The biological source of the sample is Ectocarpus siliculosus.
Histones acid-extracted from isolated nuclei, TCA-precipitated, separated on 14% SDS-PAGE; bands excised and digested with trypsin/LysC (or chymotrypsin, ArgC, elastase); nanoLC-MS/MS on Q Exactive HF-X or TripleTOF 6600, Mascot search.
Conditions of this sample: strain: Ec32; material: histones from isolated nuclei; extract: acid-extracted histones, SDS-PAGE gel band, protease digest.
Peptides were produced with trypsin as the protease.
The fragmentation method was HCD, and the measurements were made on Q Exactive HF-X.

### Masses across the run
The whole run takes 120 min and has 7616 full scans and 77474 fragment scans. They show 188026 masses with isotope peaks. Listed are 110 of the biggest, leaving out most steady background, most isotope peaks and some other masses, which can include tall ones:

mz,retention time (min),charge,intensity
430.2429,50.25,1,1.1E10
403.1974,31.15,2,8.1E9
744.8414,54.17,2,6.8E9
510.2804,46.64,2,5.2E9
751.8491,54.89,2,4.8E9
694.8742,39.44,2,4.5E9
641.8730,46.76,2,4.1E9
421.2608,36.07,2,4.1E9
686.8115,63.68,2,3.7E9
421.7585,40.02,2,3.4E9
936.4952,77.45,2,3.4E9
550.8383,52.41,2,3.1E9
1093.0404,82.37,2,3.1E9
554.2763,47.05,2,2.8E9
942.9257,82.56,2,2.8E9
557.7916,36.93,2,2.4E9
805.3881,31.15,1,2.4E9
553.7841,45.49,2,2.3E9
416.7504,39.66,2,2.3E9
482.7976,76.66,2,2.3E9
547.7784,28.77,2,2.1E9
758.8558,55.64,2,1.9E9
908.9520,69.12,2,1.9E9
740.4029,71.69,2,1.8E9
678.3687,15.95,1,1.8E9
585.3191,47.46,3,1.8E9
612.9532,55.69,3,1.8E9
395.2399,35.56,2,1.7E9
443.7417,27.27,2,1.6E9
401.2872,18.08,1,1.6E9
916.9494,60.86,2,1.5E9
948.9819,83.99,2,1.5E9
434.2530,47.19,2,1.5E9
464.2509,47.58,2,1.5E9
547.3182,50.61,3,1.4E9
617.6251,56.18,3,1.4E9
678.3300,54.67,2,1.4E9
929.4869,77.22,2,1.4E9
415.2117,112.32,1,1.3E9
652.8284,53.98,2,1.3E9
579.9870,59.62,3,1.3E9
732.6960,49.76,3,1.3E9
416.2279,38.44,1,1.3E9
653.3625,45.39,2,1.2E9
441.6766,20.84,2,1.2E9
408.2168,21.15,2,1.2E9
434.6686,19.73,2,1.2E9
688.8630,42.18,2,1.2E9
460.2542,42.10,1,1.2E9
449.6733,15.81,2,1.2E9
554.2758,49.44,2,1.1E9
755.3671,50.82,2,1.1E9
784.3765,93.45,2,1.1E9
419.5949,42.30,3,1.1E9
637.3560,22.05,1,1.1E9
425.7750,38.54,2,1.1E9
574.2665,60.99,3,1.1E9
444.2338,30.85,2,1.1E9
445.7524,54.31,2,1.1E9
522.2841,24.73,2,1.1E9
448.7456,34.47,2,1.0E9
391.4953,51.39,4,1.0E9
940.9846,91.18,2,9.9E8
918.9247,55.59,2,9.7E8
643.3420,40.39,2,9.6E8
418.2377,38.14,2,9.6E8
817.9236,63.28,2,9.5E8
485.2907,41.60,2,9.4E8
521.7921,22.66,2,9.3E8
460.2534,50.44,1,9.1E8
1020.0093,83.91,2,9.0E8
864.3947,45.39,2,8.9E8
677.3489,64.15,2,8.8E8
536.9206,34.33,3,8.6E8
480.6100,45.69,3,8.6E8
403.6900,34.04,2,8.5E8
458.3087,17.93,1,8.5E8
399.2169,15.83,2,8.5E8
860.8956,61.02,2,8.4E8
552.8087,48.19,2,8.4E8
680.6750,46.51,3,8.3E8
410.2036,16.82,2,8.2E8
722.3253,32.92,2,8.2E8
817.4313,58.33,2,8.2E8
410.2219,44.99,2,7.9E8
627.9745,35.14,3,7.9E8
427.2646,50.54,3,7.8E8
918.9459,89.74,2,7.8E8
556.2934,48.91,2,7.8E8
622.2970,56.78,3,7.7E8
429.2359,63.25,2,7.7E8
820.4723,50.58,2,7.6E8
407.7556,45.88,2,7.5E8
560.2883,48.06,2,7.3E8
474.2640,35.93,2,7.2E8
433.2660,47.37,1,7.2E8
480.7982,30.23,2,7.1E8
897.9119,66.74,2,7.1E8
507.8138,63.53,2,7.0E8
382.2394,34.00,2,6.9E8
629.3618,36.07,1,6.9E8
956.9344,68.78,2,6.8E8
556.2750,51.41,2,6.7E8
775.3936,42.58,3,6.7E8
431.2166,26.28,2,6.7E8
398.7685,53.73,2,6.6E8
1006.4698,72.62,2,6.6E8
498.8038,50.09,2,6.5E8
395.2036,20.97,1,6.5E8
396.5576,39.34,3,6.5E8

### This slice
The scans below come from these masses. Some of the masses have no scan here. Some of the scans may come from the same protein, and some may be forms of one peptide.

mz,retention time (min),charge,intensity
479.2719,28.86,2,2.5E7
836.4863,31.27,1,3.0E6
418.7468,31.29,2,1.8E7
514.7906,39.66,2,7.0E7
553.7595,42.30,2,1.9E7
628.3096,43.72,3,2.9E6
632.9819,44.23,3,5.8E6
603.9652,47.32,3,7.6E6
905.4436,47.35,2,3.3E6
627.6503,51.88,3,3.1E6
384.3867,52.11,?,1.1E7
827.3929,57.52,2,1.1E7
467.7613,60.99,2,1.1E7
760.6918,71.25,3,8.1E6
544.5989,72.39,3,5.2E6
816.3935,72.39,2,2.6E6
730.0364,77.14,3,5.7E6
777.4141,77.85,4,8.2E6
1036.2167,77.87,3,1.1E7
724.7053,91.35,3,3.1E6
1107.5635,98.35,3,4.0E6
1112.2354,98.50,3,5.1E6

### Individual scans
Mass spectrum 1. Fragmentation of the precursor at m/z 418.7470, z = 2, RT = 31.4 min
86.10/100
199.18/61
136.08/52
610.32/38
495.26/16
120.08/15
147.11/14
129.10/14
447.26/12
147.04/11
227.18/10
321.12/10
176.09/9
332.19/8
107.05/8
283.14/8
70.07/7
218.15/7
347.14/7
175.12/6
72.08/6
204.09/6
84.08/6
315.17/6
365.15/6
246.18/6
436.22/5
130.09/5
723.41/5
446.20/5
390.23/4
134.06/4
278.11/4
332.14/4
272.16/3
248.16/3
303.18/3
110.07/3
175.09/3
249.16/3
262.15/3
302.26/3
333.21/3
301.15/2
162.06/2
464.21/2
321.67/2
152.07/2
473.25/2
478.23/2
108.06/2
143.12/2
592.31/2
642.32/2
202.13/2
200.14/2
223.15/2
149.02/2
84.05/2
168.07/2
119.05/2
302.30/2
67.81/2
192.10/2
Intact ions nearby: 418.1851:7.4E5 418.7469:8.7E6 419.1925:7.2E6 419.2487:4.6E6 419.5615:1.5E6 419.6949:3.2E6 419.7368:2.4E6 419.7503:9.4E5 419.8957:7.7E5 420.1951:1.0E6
Candidate: IIYGGSVK
Reliability: confident, 99%
From: Triosephosphate isomerase (TPI, D7G091)
Peaks accounted for: L/I immonium 86.10, a2+ 199.18, Y immonium 136.08, y6+ 610.32, y1+ 147.11, y1-H2O+ 129.10, b4+ 447.26, b2+ 227.18, V immonium 72.08, K-NH3 immonium 84.08, internal YGGS 365.15, y2+ 246.18, y1-NH3+ 130.09, y7+ 723.41, b3+ 390.23, internal YGG 278.11, y3+ 333.21, internal GGSV 301.15, y6-H2O+ 592.31

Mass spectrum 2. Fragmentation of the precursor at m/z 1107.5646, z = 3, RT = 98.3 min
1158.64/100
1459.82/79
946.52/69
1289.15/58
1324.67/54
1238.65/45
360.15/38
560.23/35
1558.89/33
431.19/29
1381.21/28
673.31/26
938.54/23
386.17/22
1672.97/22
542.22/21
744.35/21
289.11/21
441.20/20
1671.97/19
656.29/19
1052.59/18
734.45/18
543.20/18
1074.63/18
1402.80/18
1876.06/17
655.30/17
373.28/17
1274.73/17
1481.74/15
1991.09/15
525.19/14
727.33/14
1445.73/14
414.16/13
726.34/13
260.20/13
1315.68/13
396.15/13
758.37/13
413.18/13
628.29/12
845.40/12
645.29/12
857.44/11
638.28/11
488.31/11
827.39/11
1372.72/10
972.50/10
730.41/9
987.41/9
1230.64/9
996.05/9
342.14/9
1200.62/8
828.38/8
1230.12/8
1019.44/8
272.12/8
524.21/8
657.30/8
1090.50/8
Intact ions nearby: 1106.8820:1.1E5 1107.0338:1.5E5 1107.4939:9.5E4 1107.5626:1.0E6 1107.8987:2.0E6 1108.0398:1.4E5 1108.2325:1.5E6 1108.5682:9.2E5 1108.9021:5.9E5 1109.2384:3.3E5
Candidate: SSNAAELATC(cam)PDIDGFLVGGASLKPDFVDIIK
Reliability: confident, 99%
From: Triosephosphate isomerase (TPI, D7G091)
Peaks accounted for: y22++ 1158.64, y14+ 1459.82, y8+ 946.52, y24++ 1289.15, y25++ 1324.67, y23++ 1238.65, b4+ 360.15, b6+ 560.23, y15+ 1558.89, b5+ 431.19, y26++ 1381.21, b7+ 673.31, y18++ 938.54, internal NAAE 386.17, y16+ iso1 1672.97, b6-H2O+ 542.22, b8+ 744.35, b3+ 289.11, internal PDID 441.20, y16+ 1671.97, b7-NH3+ 656.29, y20++ 1052.59, y6+ 734.45, b6-NH3+ 543.20, y9+ 1074.63, y13+ 1402.80, y18+ 1876.06, b7-H2O+ 655.30, y3+ 373.28, y11+ 1274.73, y19+ 1991.09, b8-NH3+ 727.33, y27++ 1445.73, b5-NH3+ 414.16, b8-H2O+ 726.34, y2+ 260.20, y25-H2O++ 1315.68, b5-H2O+ 413.18, b9+ 845.40, y4+ 488.31, b9-H2O+ 827.39, y26-NH3++ 1372.72, y14++ 730.41, b10-H2O+ 987.41, y19++ 996.05, b4-H2O+ 342.14, b9-NH3+ 828.38, y23-NH3++ 1230.12, internal AAE 272.12

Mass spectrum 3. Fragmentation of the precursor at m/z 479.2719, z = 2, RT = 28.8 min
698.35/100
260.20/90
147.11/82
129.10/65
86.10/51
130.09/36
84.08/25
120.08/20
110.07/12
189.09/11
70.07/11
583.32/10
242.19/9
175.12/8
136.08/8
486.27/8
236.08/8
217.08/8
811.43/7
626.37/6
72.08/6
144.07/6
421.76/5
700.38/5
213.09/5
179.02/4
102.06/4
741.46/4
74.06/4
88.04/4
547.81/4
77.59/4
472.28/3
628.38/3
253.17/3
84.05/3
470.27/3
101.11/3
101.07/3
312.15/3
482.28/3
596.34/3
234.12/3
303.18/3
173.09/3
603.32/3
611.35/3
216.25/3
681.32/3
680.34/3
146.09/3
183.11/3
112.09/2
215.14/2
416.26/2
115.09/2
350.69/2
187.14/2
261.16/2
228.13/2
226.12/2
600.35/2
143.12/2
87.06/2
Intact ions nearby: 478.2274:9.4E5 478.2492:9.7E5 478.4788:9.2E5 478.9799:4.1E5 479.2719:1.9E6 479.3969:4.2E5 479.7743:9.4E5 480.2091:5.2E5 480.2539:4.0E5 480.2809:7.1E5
Candidate: DTIRPDIK
Reliability: confident, 99%
From: Triosephosphate isomerase (TPI, D7G091)
Peaks accounted for: b6+ 698.35, y2+ 260.20, y1+ 147.11, y1-H2O+ 129.10, L/I immonium 86.10, y1-NH3+ 130.09, K-NH3 immonium 84.08, a2+ 189.09, P immonium 70.07, b5+ 583.32, y2-H2O+ 242.19, b4+ 486.27, b2+ 217.08, b7+ 811.43, y7++ 421.76, internal PD 213.09, y6+ 741.46, T immonium 74.06, a1+ 88.04, y4+ 472.28, y5+ 628.38, parent-H2O++ 470.27, K immonium 101.11, b3-H2O+ 312.15, internal IRPD 482.28, y5-NH3+ 611.35, b6-NH3+ 681.32, b6-H2O+ 680.34, R-NH3 immonium 112.09, internal TI 215.14, internal TI-CO 187.14

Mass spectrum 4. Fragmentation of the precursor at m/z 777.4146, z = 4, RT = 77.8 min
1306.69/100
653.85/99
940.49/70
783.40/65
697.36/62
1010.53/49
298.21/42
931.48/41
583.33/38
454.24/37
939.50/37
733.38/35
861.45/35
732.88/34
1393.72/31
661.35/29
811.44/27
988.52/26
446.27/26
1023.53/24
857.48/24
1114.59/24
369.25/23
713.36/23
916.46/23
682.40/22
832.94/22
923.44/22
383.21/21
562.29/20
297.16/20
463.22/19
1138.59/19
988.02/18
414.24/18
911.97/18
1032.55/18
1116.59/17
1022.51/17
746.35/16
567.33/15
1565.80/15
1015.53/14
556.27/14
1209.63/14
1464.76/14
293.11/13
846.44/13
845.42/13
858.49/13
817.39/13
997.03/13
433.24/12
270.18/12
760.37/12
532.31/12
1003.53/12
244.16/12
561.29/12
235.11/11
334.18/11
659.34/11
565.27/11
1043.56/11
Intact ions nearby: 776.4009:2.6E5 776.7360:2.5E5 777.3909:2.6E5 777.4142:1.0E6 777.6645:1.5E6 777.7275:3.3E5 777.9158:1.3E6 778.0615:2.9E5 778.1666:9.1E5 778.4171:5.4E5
Candidate: VVVAYEPVWAIGTGVTASPAQAQEVHSAIR
Reliability: confident, 99%
From: Triosephosphate isomerase (TPI, D7G091)
Peaks accounted for: y12+ 1306.69, y12++ 653.85, y19++ 940.49, y15++ 783.40, y13++ 697.36, y9+ 1010.53, b3+ 298.21, y19-H2O++ 931.48, y5+ 583.33, internal PVWA 454.24, y8+ 939.50, y14++ iso1 733.38, y17++ 861.45, y14++ 732.88, y13+ 1393.72, b6+ 661.35, y7+ 811.44, y20-NH3++ 988.52, y4+ 446.27, y21-H2O++ 1023.53, b8+ 857.48, b10+ 1114.59, b4+ 369.25, y6+ 682.40, y16++ 832.94, internal PVW 383.21, internal PAQ 297.16, internal VAYE 463.22, y10+ 1138.59, y20-H2O++ 988.02, y18++ 911.97, y21++ 1032.55, y22-H2O++ 1116.59, internal PVWAI 567.33, y15+ 1565.80, y11+ 1209.63, y14+ 1464.76, internal YE 293.11, y20++ 997.03, internal VVAY 433.24, internal VVA 270.18, b5+ 532.31, y10-NH3++ 561.29, internal AY 235.11, internal VAY 334.18, b9+ 1043.56

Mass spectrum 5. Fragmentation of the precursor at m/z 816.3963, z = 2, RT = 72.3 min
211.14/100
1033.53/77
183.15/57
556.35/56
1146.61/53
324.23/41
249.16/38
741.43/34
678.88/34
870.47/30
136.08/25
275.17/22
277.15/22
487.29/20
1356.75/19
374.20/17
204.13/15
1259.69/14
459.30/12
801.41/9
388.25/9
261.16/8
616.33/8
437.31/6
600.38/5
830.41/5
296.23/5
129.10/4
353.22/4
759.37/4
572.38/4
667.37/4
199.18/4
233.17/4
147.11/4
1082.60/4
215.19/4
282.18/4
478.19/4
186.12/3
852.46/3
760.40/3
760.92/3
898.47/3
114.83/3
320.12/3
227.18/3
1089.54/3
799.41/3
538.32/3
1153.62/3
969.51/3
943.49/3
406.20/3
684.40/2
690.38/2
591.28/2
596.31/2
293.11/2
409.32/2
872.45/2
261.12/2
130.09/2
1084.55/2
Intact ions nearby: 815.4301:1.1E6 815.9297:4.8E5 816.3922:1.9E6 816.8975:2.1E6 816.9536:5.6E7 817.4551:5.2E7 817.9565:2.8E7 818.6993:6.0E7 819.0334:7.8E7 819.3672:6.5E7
Candidate: DFGVEWVITGHSER
Reliability: leaning, 65%
Alternative assignments: GGRRLEDSGGGGSNAGGK - doubtful, 10%; something else - doubtful, 25%
More than one peptide fits the precursor and some of the fragments.
From: Triosephosphate isomerase (TPI, D7G091), if the peptide is right
Peaks accounted for, taking the likeliest candidate: y8+ 898.47, b3+ 320.12, y7+ 799.41, y9+ 1084.55
Likely co-fragmented peptide: LYPLIYEGQPALAGK [z=2] - y1+ 147.11, y2+ 204.13, y3+ 275.17, b2+ 277.15, b3+ 374.20, y4+ 388.25, y5+ 459.30, b4+ 487.29, y6+ 556.35, b5+ 600.38, y7+ 684.40, y8+ 741.43, y9+ 870.47, y10+ 1033.53, y13+ 1356.75

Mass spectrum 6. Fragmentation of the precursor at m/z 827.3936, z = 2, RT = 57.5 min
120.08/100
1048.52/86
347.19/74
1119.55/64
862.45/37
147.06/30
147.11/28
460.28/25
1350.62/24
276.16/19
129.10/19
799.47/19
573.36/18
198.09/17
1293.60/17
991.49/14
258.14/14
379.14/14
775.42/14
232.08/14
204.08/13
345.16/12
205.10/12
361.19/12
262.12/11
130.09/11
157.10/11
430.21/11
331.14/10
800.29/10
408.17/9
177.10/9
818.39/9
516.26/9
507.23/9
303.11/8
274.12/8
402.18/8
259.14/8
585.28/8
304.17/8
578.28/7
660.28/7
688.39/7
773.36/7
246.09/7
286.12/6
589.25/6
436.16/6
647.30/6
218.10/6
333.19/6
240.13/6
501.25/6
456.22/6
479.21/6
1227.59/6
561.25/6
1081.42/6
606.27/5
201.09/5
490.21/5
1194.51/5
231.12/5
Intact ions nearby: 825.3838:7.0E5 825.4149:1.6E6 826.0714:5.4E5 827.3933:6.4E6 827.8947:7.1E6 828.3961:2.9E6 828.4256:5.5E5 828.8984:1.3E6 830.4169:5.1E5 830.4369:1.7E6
Candidate: VGFGC(pam)AGESSDLIAEK
Reliability: fairly confident, 90%
From: Triosephosphate isomerase (TPI, D7G091)
Peaks accounted for: F immonium 120.08, y10+ 1048.52, y3+ 347.19, y11+ 1119.55, y8+ 862.45, y1+ 147.11, y4+ 460.28, y13+ 1350.62, y2+ 276.16, a2+ 129.10, y5+ 573.36, y12+ 1293.60, y9+ 991.49, y2-H2O+ 258.14, internal FGC(pam) 379.14, y7+ 775.42, internal GC(pam) 232.08, internal GC(pam)-CO 204.08, internal GF 205.10, b4+ 361.19, internal GFG 262.12, y1-NH3+ 130.09, b2+ 157.10, internal GF-CO 177.10, parent-H2O++ 818.39, internal GC(pam)A 303.11, b3+ 304.17, a6+ 578.28, y6+ 688.39, internal C(pam)A 246.09, internal GFGC(pam) 436.16, y12++ 647.30, internal C(pam)A-CO 218.10, a4+ 333.19, b11+ 1081.42, b6+ 606.27, internal AE 201.09, b12+ 1194.51

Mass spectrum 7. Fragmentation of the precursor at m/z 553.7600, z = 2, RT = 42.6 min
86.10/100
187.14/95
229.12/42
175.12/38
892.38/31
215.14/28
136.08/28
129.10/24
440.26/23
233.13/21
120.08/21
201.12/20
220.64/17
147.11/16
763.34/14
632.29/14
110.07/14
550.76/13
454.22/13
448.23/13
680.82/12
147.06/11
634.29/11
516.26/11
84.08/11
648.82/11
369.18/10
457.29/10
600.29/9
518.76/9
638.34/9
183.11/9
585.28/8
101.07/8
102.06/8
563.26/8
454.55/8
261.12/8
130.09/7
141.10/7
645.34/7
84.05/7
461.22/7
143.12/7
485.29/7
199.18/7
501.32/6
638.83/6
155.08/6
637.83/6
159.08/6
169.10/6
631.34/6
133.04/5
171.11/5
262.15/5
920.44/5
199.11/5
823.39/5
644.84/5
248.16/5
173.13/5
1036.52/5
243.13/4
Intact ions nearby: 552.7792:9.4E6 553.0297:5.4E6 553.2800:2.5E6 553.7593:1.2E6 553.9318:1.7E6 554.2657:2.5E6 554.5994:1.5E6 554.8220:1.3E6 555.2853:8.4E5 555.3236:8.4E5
Candidate: TLEEADWSR
Reliability: confident, 99%
From: Triosephosphate isomerase (TPI, D7G091)
Peaks accounted for: L/I immonium 86.10, a2+ 187.14, y1+ 175.12, y7+ 892.38, b2+ 215.14, y6+ 763.34, y3+ 448.23, y5+ 634.29, E immonium 102.06, y4+ 563.26, E-H2O immonium 84.05, y2+ 262.15

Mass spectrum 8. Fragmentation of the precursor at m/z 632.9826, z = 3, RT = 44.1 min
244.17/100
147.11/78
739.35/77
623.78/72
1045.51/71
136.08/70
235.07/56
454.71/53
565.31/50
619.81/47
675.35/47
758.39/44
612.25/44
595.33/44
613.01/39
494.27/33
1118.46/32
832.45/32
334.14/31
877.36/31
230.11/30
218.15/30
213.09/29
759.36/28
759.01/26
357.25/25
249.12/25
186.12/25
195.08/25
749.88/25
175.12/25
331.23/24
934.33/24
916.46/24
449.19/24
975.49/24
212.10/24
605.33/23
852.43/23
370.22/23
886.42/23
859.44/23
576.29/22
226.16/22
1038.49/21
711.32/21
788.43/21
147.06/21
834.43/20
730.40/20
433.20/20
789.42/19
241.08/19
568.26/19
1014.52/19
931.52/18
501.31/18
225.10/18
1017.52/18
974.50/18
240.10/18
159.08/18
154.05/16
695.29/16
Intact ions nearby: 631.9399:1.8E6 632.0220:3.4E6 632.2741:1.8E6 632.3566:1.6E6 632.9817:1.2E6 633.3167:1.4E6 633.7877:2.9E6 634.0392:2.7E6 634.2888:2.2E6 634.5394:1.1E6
Candidate: NVRPGAYTGELC(pam)ASM(ox)IK
Reliability: leaning, 75%
Alternative assignments: something else - doubtful, 25%
From: Triosephosphate isomerase (TPI, D7G091), if the peptide is right
Peaks accounted for: y1+ 147.11, y6+ 739.35, b10+ 1045.51, Y immonium 136.08, y5+ 565.31, y6-CH4SO+ 675.35, b7+ 758.39, b6+ 595.33, y4+ 494.27, a2+ 186.12, b9+ 916.46, y7+ 852.43, b3+ 370.22, b8+ 859.44, y9+ 1038.49, y7-CH4SO+ 788.43, y7-H2O+ 834.43, a7+ 730.40, y9-CH4SO+ 974.50

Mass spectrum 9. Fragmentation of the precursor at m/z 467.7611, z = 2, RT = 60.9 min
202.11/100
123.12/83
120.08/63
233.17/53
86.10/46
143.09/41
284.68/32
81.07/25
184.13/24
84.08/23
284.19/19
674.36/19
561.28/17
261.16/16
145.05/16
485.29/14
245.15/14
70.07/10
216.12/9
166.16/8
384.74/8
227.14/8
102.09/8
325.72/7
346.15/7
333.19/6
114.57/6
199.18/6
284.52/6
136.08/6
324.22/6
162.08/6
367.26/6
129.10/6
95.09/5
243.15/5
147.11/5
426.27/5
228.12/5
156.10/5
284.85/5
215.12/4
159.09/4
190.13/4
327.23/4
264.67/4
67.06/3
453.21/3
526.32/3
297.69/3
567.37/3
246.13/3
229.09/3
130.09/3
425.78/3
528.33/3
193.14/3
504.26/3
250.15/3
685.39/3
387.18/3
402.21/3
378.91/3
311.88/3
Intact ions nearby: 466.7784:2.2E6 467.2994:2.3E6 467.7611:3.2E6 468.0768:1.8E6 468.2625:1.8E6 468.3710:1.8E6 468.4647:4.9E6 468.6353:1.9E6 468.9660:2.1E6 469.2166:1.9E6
Candidate: FLIGGNWK
Reliability: confident, 99%
From: Triosephosphate isomerase (TPI, D7G091)
Peaks accounted for: F immonium 120.08, a2+ 233.17, L/I immonium 86.10, K-NH3 immonium 84.08, y6+ 674.36, y5+ 561.28, b2+ 261.16, y2+ 333.19, y1-H2O+ 129.10, b2-H2O+ 243.15, y1+ 147.11, W immonium 159.09, internal GGN 229.09, y1-NH3+ 130.09, y4+ 504.26

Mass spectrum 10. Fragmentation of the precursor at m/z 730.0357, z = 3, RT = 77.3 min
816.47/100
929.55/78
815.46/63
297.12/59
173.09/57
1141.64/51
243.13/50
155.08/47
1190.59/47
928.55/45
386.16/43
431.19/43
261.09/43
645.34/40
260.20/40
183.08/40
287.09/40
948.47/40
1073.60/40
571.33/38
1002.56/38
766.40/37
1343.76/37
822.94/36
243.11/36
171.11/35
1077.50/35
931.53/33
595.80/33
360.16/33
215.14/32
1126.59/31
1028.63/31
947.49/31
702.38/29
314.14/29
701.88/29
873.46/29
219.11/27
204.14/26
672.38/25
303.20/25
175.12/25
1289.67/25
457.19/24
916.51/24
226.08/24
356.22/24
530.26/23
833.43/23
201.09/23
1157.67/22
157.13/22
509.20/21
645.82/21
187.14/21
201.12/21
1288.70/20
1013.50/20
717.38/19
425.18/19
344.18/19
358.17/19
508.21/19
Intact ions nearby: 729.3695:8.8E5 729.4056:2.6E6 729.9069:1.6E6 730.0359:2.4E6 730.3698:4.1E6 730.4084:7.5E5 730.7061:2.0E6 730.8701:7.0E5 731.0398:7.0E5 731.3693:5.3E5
Candidate: EANQTLELVLEDHM(ox)AAFLK
Reliability: confident, 99%
From: Triosephosphate isomerase (TPI, D7G091)
Peaks accounted for: b3-H2O+ 297.12, a2+ 173.09, y10+ 1190.59, y11++ 645.34, y2+ 260.20, b2-H2O+ 183.08, y8+ 948.47, y13++ 766.40, y14++ 822.94, y9+ 1077.50, y10++ 595.80, y10-CH4SO+ 1126.59, y12++ iso1 702.38, internal ANQ 314.14, y12++ 701.88, y15++ 873.46, y3++ 204.14, y11+ 1289.67, internal LEL 356.22, y7+ 833.43, b2+ 201.09, b4-H2O+ 425.18

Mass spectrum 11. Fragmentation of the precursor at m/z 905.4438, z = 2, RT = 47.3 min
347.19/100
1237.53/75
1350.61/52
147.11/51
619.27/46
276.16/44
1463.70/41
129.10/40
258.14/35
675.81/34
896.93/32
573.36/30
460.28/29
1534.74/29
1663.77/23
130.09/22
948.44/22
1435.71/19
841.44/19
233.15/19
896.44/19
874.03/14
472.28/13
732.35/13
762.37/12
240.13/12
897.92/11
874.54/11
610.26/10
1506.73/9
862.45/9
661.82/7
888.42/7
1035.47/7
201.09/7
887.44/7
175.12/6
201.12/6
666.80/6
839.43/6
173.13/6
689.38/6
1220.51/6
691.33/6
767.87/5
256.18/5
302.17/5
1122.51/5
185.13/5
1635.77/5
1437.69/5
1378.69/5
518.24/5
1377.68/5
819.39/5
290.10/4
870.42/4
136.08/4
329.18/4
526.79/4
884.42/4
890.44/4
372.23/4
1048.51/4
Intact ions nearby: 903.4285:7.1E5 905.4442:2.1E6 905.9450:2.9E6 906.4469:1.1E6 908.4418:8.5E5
Candidate: no peptide assigned

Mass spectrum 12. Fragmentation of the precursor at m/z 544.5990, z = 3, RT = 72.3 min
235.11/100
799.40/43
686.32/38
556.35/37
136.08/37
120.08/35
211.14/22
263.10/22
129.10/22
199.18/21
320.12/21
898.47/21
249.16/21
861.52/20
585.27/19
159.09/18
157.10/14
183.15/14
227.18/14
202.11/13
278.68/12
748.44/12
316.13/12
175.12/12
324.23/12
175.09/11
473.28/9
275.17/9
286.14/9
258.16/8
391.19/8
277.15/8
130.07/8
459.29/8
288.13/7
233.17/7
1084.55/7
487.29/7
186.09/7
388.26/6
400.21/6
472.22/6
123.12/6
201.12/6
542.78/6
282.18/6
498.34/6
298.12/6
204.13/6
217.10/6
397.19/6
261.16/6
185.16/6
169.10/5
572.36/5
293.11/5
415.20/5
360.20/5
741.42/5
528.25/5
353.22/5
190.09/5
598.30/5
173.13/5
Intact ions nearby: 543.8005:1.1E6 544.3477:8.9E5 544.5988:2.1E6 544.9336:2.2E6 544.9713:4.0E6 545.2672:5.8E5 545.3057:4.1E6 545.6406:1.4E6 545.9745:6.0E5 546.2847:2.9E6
Candidate: DFGVEWVITGHSER
Reliability: confident, 99%
From: Triosephosphate isomerase (TPI, D7G091)
Peaks accounted for: a2+ 235.11, y7+ 799.40, y6+ 686.32, F immonium 120.08, b2+ 263.10, internal GV-CO 129.10, b3+ 320.12, y8+ 898.47, y5+ 585.27, W immonium 159.09, internal GV 157.10, internal EW 316.13, y1+ 175.12, y3+ 391.19, internal EW-CO 288.13, y9+ 1084.55, y7++ 400.21, internal GVEW 472.22, y9++ 542.78, internal EW-H2O 298.12, internal VEW-H2O 397.19, internal VEW 415.20, y4+ 528.25, y10-H2O++ 598.30
Likely co-fragmented peptide: LYPLIYEGQPALAGK [z=3] - y2+ 204.13, y3+ 275.17, b2+ 277.15, y4+ 388.26, y5+ 459.29, b4+ 487.29, y6+ 556.35, y8+ 741.42

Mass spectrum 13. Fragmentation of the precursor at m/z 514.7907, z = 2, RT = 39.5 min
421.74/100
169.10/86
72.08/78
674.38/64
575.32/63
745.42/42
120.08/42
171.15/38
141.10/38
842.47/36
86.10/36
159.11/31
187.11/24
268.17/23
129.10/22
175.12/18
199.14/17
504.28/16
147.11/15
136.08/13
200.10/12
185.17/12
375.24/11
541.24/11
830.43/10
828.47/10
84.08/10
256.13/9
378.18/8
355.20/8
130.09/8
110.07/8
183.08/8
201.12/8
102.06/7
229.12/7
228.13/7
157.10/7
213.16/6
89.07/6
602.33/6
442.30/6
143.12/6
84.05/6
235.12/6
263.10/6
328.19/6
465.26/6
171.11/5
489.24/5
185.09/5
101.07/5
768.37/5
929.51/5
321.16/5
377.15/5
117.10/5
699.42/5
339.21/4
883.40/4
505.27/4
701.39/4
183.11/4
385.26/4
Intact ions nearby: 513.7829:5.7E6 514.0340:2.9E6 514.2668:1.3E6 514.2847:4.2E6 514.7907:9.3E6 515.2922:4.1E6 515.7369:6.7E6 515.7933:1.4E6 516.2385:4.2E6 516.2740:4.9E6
Candidate: VSPAVAESLR
Reliability: confident, 99%
From: Triosephosphate isomerase (TPI, D7G091)
Peaks accounted for: y8++ 421.74, b2-H2O+ 169.10, V immonium 72.08, y6+ 674.38, y5+ 575.32, y7+ 745.42, y8+ 842.47, L/I immonium 86.10, a2+ 159.11, b2+ 187.11, internal PAV 268.17, y1+ 175.12, y4+ 504.28, y3+ 375.24, internal SPA 256.13, b4+ 355.20, internal SL 201.12, E immonium 102.06, internal SP-CO 157.10, internal AV-CO 143.12, E-H2O immonium 84.05, y9++ 465.26, internal AV 171.11, internal SP 185.09, y9+ 929.51, internal PAVA 339.21, internal SL-H2O 183.11

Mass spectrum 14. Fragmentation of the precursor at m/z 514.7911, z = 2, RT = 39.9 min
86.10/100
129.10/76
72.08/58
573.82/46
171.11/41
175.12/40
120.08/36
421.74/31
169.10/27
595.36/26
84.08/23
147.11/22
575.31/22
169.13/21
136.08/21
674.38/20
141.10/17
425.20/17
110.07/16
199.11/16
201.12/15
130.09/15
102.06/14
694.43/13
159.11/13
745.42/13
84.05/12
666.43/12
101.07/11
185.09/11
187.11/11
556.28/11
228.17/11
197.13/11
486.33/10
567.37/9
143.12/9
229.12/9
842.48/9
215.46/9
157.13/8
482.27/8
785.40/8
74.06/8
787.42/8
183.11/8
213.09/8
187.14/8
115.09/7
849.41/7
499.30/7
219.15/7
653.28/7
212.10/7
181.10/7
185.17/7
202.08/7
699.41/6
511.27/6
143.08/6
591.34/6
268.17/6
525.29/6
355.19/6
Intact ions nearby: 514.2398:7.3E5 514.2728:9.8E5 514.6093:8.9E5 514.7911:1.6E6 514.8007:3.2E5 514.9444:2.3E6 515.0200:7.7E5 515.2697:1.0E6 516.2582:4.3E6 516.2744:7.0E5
The same precursor as scan 13 and at about the same time. Shared peaks include that scan's b2+, b4+, y1+, y5+, y6+, y7+, y8+ and y8++.
Candidate: VSPAVAESLR
Reliability: confident, 99%
From: Triosephosphate isomerase (TPI, D7G091)
Peaks accounted for: L/I immonium 86.10, V immonium 72.08, y1+ 175.12, y8++ 421.74, b2-H2O+ 169.10, y5+ 575.31, y6+ 674.38, E immonium 102.06, a2+ 159.11, y7+ 745.42, E-H2O immonium 84.05, b2+ 187.11, y8+ 842.48, internal PAV 268.17, b4+ 355.19
Likely co-fragmented peptide: VREPLVPVETM(ox)EK [z=3] - y1+ 147.11, b4+ 482.27, b5+ 595.36, y5+ 653.28, b6+ 694.43

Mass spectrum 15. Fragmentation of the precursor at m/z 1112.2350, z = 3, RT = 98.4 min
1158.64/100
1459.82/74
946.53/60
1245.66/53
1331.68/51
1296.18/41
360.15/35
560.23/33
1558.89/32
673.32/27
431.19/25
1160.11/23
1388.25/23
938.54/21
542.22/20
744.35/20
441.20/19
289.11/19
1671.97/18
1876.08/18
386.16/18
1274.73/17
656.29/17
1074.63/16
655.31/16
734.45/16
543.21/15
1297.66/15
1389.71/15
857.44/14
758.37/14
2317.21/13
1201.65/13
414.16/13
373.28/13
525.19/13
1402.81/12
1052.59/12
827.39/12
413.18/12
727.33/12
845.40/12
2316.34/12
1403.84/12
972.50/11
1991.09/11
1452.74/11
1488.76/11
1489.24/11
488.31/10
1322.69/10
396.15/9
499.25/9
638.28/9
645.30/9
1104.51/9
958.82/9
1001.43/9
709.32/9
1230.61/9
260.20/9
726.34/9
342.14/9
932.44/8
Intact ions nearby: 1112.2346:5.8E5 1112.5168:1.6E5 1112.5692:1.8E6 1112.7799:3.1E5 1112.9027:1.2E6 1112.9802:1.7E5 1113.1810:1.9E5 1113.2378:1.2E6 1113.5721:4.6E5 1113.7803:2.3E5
Relative to scan 2, the neutral mass is about 14.01 Da heavier. Recurring here: that scan's y14+, y15+, y16+, y18+, y18++, y19+, y20++ and y22++. Moved by the same mass, divided by the ion's charge: scan 2's y23++ to 1245.66, y24++ to 1296.18, y25++ to 1331.68, y26++ to 1388.25, y27++ to 1452.74.
Candidate: SSNAAELATC(pam)PDIDGFLVGGASLKPDFVDIIK
Reliability: fairly confident, 90%
From: Triosephosphate isomerase (TPI, D7G091)
Peaks accounted for: y22++ 1158.64, y14+ 1459.82, y8+ 946.53, y23++ 1245.66, y25++ 1331.68, y24++ 1296.18, b4+ 360.15, b6+ 560.23, y15+ 1558.89, b7+ 673.32, b5+ 431.19, y26++ 1388.25, y18++ 938.54, b6-H2O+ 542.22, b8+ 744.35, internal PDID 441.20, b3+ 289.11, y16+ 1671.97, y18+ 1876.08, internal NAAE 386.16, y11+ 1274.73, b7-NH3+ 656.29, y9+ 1074.63, b7-H2O+ 655.31, y6+ 734.45, b6-NH3+ 543.21, b5-NH3+ 414.16, y3+ 373.28, y13+ 1402.81, y20++ 1052.59, b9-H2O+ 827.39, b5-H2O+ 413.18, b8-NH3+ 727.33, b9+ 845.40, y19+ 1991.09, y27++ 1452.74, y4+ 488.31, y25-H2O++ 1322.69, b10-H2O+ 1001.43, y2+ 260.20, b8-H2O+ 726.34, b4-H2O+ 342.14

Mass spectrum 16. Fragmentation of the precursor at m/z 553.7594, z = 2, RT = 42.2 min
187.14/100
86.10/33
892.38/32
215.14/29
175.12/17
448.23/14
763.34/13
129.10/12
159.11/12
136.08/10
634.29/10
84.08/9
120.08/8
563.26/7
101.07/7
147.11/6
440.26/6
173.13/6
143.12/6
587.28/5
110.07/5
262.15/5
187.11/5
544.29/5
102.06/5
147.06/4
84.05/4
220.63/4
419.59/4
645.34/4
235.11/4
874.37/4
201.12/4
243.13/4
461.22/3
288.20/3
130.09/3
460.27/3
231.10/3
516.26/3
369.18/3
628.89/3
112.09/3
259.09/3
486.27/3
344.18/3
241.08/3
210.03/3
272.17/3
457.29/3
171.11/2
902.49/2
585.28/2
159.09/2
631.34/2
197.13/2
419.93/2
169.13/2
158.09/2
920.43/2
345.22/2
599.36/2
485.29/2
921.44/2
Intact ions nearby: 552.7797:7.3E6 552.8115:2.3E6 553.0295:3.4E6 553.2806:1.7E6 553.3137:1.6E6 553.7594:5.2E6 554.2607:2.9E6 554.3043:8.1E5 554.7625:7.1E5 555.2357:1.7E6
Same precursor as scan 7 and at about the same time. The peaks in common include that scan's b2+, y1+, y2+, y3+, y4+, y5+, y6+ and y7+.
Candidate: TLEEADWSR
Reliability: confident, 99%
From: Triosephosphate isomerase (TPI, D7G091)
Peaks accounted for: a2+ 187.14, L/I immonium 86.10, y7+ 892.38, b2+ 215.14, y1+ 175.12, y3+ 448.23, y6+ 763.34, y5+ 634.29, y4+ 563.26, y2+ 262.15, E immonium 102.06, E-H2O immonium 84.05, y7-H2O+ 874.37, internal LE 243.13, internal EE-CO 231.10, R-NH3 immonium 112.09, internal EE 259.09, b3+ 344.18, internal EE-H2O 241.08, W immonium 159.09, b2-H2O+ 197.13, y1-NH3+ 158.09

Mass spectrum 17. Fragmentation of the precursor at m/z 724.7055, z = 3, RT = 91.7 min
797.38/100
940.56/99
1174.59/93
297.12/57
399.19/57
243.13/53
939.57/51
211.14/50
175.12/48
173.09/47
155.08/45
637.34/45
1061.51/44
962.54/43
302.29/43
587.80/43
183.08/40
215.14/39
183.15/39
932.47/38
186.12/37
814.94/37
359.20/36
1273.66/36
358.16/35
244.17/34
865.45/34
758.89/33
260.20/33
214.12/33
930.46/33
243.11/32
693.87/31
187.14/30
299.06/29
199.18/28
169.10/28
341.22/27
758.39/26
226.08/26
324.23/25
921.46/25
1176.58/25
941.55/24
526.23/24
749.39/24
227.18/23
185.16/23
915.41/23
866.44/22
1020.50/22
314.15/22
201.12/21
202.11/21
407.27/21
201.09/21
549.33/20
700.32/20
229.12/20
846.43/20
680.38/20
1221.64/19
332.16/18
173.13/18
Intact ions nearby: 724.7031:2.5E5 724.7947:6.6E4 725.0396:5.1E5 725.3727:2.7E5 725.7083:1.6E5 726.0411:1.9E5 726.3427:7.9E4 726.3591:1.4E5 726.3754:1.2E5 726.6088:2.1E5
Relative to scan 10, this peptide measures about 15.99 Da lighter. Recurring here: scan 10's b2+ and y2+. Moved by the same mass, divided by the ion's charge: that scan's y8+ to 932.47, y9+ to 1061.51, y10+ to 1174.59, y10++ to 587.80, y11+ to 1273.66.
Candidate: EANQTLELVLEDHMAAFLK
Reliability: confident, 99%
From: Triosephosphate isomerase (TPI, D7G091)
Peaks accounted for: y10+ 1174.59, b3-H2O+ 297.12, a2+ 173.09, y11++ 637.34, y9+ 1061.51, y10++ 587.80, b2-H2O+ 183.08, y8+ 932.47, y14++ 814.94, y11+ 1273.66, internal LED 358.16, y15++ 865.45, y13++ iso1 758.89, y2+ 260.20, y12++ 693.87, y13++ 758.39, b5-H2O+ 526.23, y13-H2O++ 749.39, internal ANQ 314.15, y3+ 407.27, b2+ 201.09, y5+ 549.33, y6+ 680.38

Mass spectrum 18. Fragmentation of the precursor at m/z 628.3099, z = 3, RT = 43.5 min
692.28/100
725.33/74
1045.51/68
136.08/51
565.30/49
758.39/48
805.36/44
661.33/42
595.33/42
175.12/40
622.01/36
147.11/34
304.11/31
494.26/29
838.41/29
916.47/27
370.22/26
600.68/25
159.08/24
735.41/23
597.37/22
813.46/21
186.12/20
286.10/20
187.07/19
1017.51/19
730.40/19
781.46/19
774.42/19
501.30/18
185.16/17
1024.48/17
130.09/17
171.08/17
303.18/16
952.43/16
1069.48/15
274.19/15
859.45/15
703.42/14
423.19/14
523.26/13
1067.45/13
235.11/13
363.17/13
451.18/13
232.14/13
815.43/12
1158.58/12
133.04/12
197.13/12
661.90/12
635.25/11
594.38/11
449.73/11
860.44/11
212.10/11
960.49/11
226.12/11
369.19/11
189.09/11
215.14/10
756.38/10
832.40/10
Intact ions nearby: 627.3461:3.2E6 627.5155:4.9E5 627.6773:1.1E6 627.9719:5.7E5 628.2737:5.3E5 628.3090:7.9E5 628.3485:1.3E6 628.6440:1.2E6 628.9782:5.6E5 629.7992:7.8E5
Candidate: NVRPGAYTGELC(cam)ASM(ox)IK
Reliability: confident, 99%
From: Triosephosphate isomerase (TPI, D7G091)
Peaks accounted for: y6+ 725.33, b10+ 1045.51, Y immonium 136.08, y5+ 565.30, b7+ 758.39, b6+ 595.33, y1+ 147.11, y4+ 494.26, y7+ 838.41, b9+ 916.47, b3+ 370.22, internal TG 159.08, a2+ 186.12, internal GE 187.07, a10+ 1017.51, a7+ 730.40, y7-CH4SO+ 774.42, y5-CH4SO+ 501.30, y9+ 1024.48, y1-NH3+ 130.09, b8+ 859.45, b10++ 523.26, internal AY 235.11, y6++ 363.17, internal YTGE 451.18, b11+ 1158.58, C(cam) immonium 133.04, b9-H2O++ 449.73, y9-CH4SO+ 960.49, internal PGA 226.12

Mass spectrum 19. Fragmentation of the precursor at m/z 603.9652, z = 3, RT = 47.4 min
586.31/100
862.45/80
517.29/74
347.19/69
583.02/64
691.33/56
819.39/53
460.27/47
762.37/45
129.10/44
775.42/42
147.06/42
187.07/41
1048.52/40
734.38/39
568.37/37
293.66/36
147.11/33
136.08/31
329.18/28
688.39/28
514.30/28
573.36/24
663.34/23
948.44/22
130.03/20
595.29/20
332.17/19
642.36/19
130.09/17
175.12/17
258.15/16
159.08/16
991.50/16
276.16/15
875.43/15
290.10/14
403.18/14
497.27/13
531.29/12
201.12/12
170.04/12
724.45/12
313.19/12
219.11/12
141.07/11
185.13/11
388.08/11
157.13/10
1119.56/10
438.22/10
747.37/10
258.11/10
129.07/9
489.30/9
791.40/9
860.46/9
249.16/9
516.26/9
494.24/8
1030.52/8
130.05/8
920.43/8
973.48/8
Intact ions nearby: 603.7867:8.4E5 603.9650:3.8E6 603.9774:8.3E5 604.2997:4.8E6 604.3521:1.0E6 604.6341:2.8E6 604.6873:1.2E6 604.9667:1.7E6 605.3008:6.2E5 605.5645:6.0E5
Compared with scan 6, the neutral mass is about 156.10 Da heavier. The peaks in common include that scan's y3+, y5+, y6+, y7+, y8+, y9+, y10+ and y11+. Moved by the same mass: scan 6's b2+ to 313.19 (b3+ here), b4+ to 517.29 (b5+ here), b6+ to 762.37 (b7+ here).
Candidate: RVGFGC(pam)AGESSDLIAEK
Reliability: fairly confident, 90%
From: Triosephosphate isomerase (TPI, D7G091)
Peaks accounted for: y8+ 862.45, b5+ 517.29, y3+ 347.19, b6+ 691.33, b8+ 819.39, b7+ 762.37, y1-H2O+ 129.10, y7+ 775.42, internal GE 187.07, y10+ 1048.52, a7+ 734.38, y1+ 147.11, y6+ 688.39, y5+ 573.36, a6+ 663.34, b9+ 948.44, y1-NH3+ 130.09, y2-H2O+ 258.15, internal GE-CO 159.08, y9+ 991.50, y2+ 276.16, internal SSD 290.10, internal SSDL 403.18, b3+ 313.19, internal IA 185.13, internal IA-CO 157.13, y11+ 1119.56, internal AGE 258.11, internal AG 129.07, a5+ 489.30, a8+ 791.40, y9-H2O+ 973.48

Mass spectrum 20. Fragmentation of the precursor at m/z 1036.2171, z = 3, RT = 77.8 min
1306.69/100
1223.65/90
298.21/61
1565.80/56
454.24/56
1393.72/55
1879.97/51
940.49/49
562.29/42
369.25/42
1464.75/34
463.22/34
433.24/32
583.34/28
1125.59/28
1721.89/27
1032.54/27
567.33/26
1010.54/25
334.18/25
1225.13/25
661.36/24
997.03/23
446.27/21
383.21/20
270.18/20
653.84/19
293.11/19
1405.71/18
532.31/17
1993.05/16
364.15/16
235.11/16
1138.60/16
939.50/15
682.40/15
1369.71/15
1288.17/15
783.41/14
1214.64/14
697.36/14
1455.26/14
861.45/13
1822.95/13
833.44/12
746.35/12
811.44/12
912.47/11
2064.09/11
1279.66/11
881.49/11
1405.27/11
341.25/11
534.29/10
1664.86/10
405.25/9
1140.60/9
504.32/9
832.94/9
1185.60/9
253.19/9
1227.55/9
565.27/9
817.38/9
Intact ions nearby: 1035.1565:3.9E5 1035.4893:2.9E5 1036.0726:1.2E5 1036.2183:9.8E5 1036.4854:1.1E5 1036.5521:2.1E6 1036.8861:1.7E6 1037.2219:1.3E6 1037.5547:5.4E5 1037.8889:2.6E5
The same neutral mass as scan 4, at another charge and at about the same time. Shared peaks include that scan's y14+, y15+, y15++, y16++, y17++, y19++, y20++ and y21++.
Candidate: VVVAYEPVWAIGTGVTASPAQAQEVHSAIR
Reliability: confident, 99%
From: Triosephosphate isomerase (TPI, D7G091)
Peaks accounted for: y12+ 1306.69, y24++ 1223.65, b3+ 298.21, y15+ 1565.80, internal PVWA 454.24, y13+ 1393.72, y19+ 1879.97, y19++ 940.49, b4+ 369.25, y14+ 1464.75, internal VAYE 463.22, internal VVAY 433.24, y5+ 583.34, y22++ 1125.59, y17+ 1721.89, y21++ 1032.54, internal PVWAI 567.33, y9+ 1010.54, internal VAY 334.18, b6+ 661.36, y20++ 997.03, y4+ 446.27, internal PVW 383.21, internal VVA 270.18, y12++ 653.84, internal YE 293.11, b5+ 532.31, y20+ 1993.05, internal AYE 364.15, internal AY 235.11, y10+ 1138.60, y8+ 939.50, y6+ 682.40, y26++ 1369.71, y25++ 1288.17, y15++ 783.41, y24-H2O++ 1214.64, y13++ 697.36, y17++ 861.45, y18+ 1822.95, y16++ iso1 833.44, y7+ 811.44, y21+ 2064.09, y25-NH3++ 1279.66, a4+ 341.25, y16+ 1664.86, a5+ 504.32, y16++ 832.94

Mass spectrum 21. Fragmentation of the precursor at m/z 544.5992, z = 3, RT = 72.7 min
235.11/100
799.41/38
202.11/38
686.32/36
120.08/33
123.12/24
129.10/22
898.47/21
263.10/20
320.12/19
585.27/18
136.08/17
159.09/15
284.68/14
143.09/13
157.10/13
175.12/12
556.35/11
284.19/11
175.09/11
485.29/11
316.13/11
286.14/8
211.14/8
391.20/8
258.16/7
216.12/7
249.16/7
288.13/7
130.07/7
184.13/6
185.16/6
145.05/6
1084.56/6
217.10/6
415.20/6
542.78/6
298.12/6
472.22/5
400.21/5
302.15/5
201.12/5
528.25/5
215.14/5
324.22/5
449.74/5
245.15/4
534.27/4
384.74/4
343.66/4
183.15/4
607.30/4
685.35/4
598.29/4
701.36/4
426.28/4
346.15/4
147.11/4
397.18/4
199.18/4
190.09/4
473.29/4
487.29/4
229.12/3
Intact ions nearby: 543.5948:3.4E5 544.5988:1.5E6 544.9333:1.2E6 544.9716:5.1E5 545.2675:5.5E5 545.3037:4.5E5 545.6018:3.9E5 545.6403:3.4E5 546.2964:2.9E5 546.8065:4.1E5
The same precursor as scan 12 and at about the same time. Recurring here: scan 12's y4+, y5+, y6+, y7+, y7++, y8+, y9+ and y9++.
Candidate: DFGVEWVITGHSER
Reliability: confident, 99%
From: Triosephosphate isomerase (TPI, D7G091)
Peaks accounted for: a2+ 235.11, y7+ 799.41, y6+ 686.32, F immonium 120.08, internal GV-CO 129.10, y8+ 898.47, b2+ 263.10, b3+ 320.12, y5+ 585.27, W immonium 159.09, internal GV 157.10, y1+ 175.12, internal EW 316.13, y3+ 391.20, internal EW-CO 288.13, y9+ 1084.56, internal VEW 415.20, y9++ 542.78, internal EW-H2O 298.12, internal GVEW 472.22, y7++ 400.21, internal VE-CO 201.12, y4+ 528.25, internal IT 215.14, y8++ 449.74, y9-NH3++ 534.27, y6++ 343.66, y10++ 607.30, y12++ 685.35, internal VEW-H2O 397.18, internal VE 229.12

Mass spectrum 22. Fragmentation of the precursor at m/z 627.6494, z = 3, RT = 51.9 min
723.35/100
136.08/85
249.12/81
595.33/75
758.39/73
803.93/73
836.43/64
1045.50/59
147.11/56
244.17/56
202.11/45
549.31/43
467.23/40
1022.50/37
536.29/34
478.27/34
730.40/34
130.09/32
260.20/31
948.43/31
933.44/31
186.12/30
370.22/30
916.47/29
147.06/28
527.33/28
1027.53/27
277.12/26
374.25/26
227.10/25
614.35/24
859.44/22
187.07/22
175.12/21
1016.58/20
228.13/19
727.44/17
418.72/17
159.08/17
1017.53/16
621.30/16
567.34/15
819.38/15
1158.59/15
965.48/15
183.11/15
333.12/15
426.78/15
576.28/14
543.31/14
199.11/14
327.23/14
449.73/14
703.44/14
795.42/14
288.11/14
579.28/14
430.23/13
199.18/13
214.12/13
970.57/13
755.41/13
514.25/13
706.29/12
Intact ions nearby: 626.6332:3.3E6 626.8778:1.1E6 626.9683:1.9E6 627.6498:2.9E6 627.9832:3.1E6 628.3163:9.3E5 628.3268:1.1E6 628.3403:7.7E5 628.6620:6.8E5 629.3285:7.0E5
Relative to scan 18, the neutral mass is about 1.98 Da lighter. The peaks in common include scan 18's b3+, b6+, b7+, b8+, b9+, b10+, b11+ and y1+. Shifted by that mass: that scan's y6+ to 723.35, y7+ to 836.43, y9+ to 1022.50.
Candidate: NVRPGAYTGELC(pam)ASMIK
Reliability: fairly confident, 90%
From: Triosephosphate isomerase (TPI, D7G091)
Peaks accounted for: y6+ 723.35, Y immonium 136.08, b6+ 595.33, b7+ 758.39, y7+ 836.43, b10+ 1045.50, y1+ 147.11, y5+ 549.31, y9+ 1022.50, y4+ 478.27, a7+ 730.40, y1-NH3+ 130.09, y2+ 260.20, a2+ 186.12, b3+ 370.22, b9+ 916.47, b8+ 859.44, internal GE 187.07, y7++ 418.72, internal TG 159.08, b11+ 1158.59, y8+ 965.48, internal C(pam)AS 333.12, b9-H2O++ 449.73, b8++ 430.23, b2+ 214.12, b10-H2O++ 514.25

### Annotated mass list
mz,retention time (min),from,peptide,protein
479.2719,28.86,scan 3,DTIRPDIK,TPI
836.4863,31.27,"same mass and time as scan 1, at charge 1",IIYGGSVK,TPI
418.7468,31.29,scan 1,IIYGGSVK,TPI
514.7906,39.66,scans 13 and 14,VSPAVAESLR,TPI
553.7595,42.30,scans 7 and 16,TLEEADWSR,TPI
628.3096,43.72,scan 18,NVRPGAYTGELC(cam)ASM(ox)IK,TPI
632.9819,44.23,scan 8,NVRPGAYTGELC(pam)ASM(ox)IK (uncertain),"TPI, if the peptide is right"
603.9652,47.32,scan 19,RVGFGC(pam)AGESSDLIAEK,TPI
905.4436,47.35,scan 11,unknown,-
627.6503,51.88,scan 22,NVRPGAYTGELC(pam)ASMIK,TPI
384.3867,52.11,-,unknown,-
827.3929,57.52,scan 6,VGFGC(pam)AGESSDLIAEK,TPI
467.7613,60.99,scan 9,FLIGGNWK,TPI
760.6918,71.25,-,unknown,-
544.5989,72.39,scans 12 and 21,DFGVEWVITGHSER,TPI
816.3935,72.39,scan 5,DFGVEWVITGHSER (uncertain),"TPI, if the peptide is right"
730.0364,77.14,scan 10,EANQTLELVLEDHM(ox)AAFLK,TPI
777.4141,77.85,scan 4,VVVAYEPVWAIGTGVTASPAQAQEVHSAIR,TPI
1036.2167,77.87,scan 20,VVVAYEPVWAIGTGVTASPAQAQEVHSAIR,TPI
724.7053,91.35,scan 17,EANQTLELVLEDHMAAFLK,TPI
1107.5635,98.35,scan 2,SSNAAELATC(cam)PDIDGFLVGGASLKPDFVDIIK,TPI
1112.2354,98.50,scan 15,SSNAAELATC(pam)PDIDGFLVGGASLKPDFVDIIK,TPI

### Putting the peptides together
- Scans 1, 2, 3, 4, 6, 7, 9, 10, 12, 13, 14, 15, 16, 17, 18, 19, 20, 21 and 22: 12 peptides of Triosephosphate isomerase (TPI, D7G091). These scans cover residues 5-12, 53-60, 69-116, 139-196 and 203-252 of its 257 residues. Scans 5 and 8 may belong here too.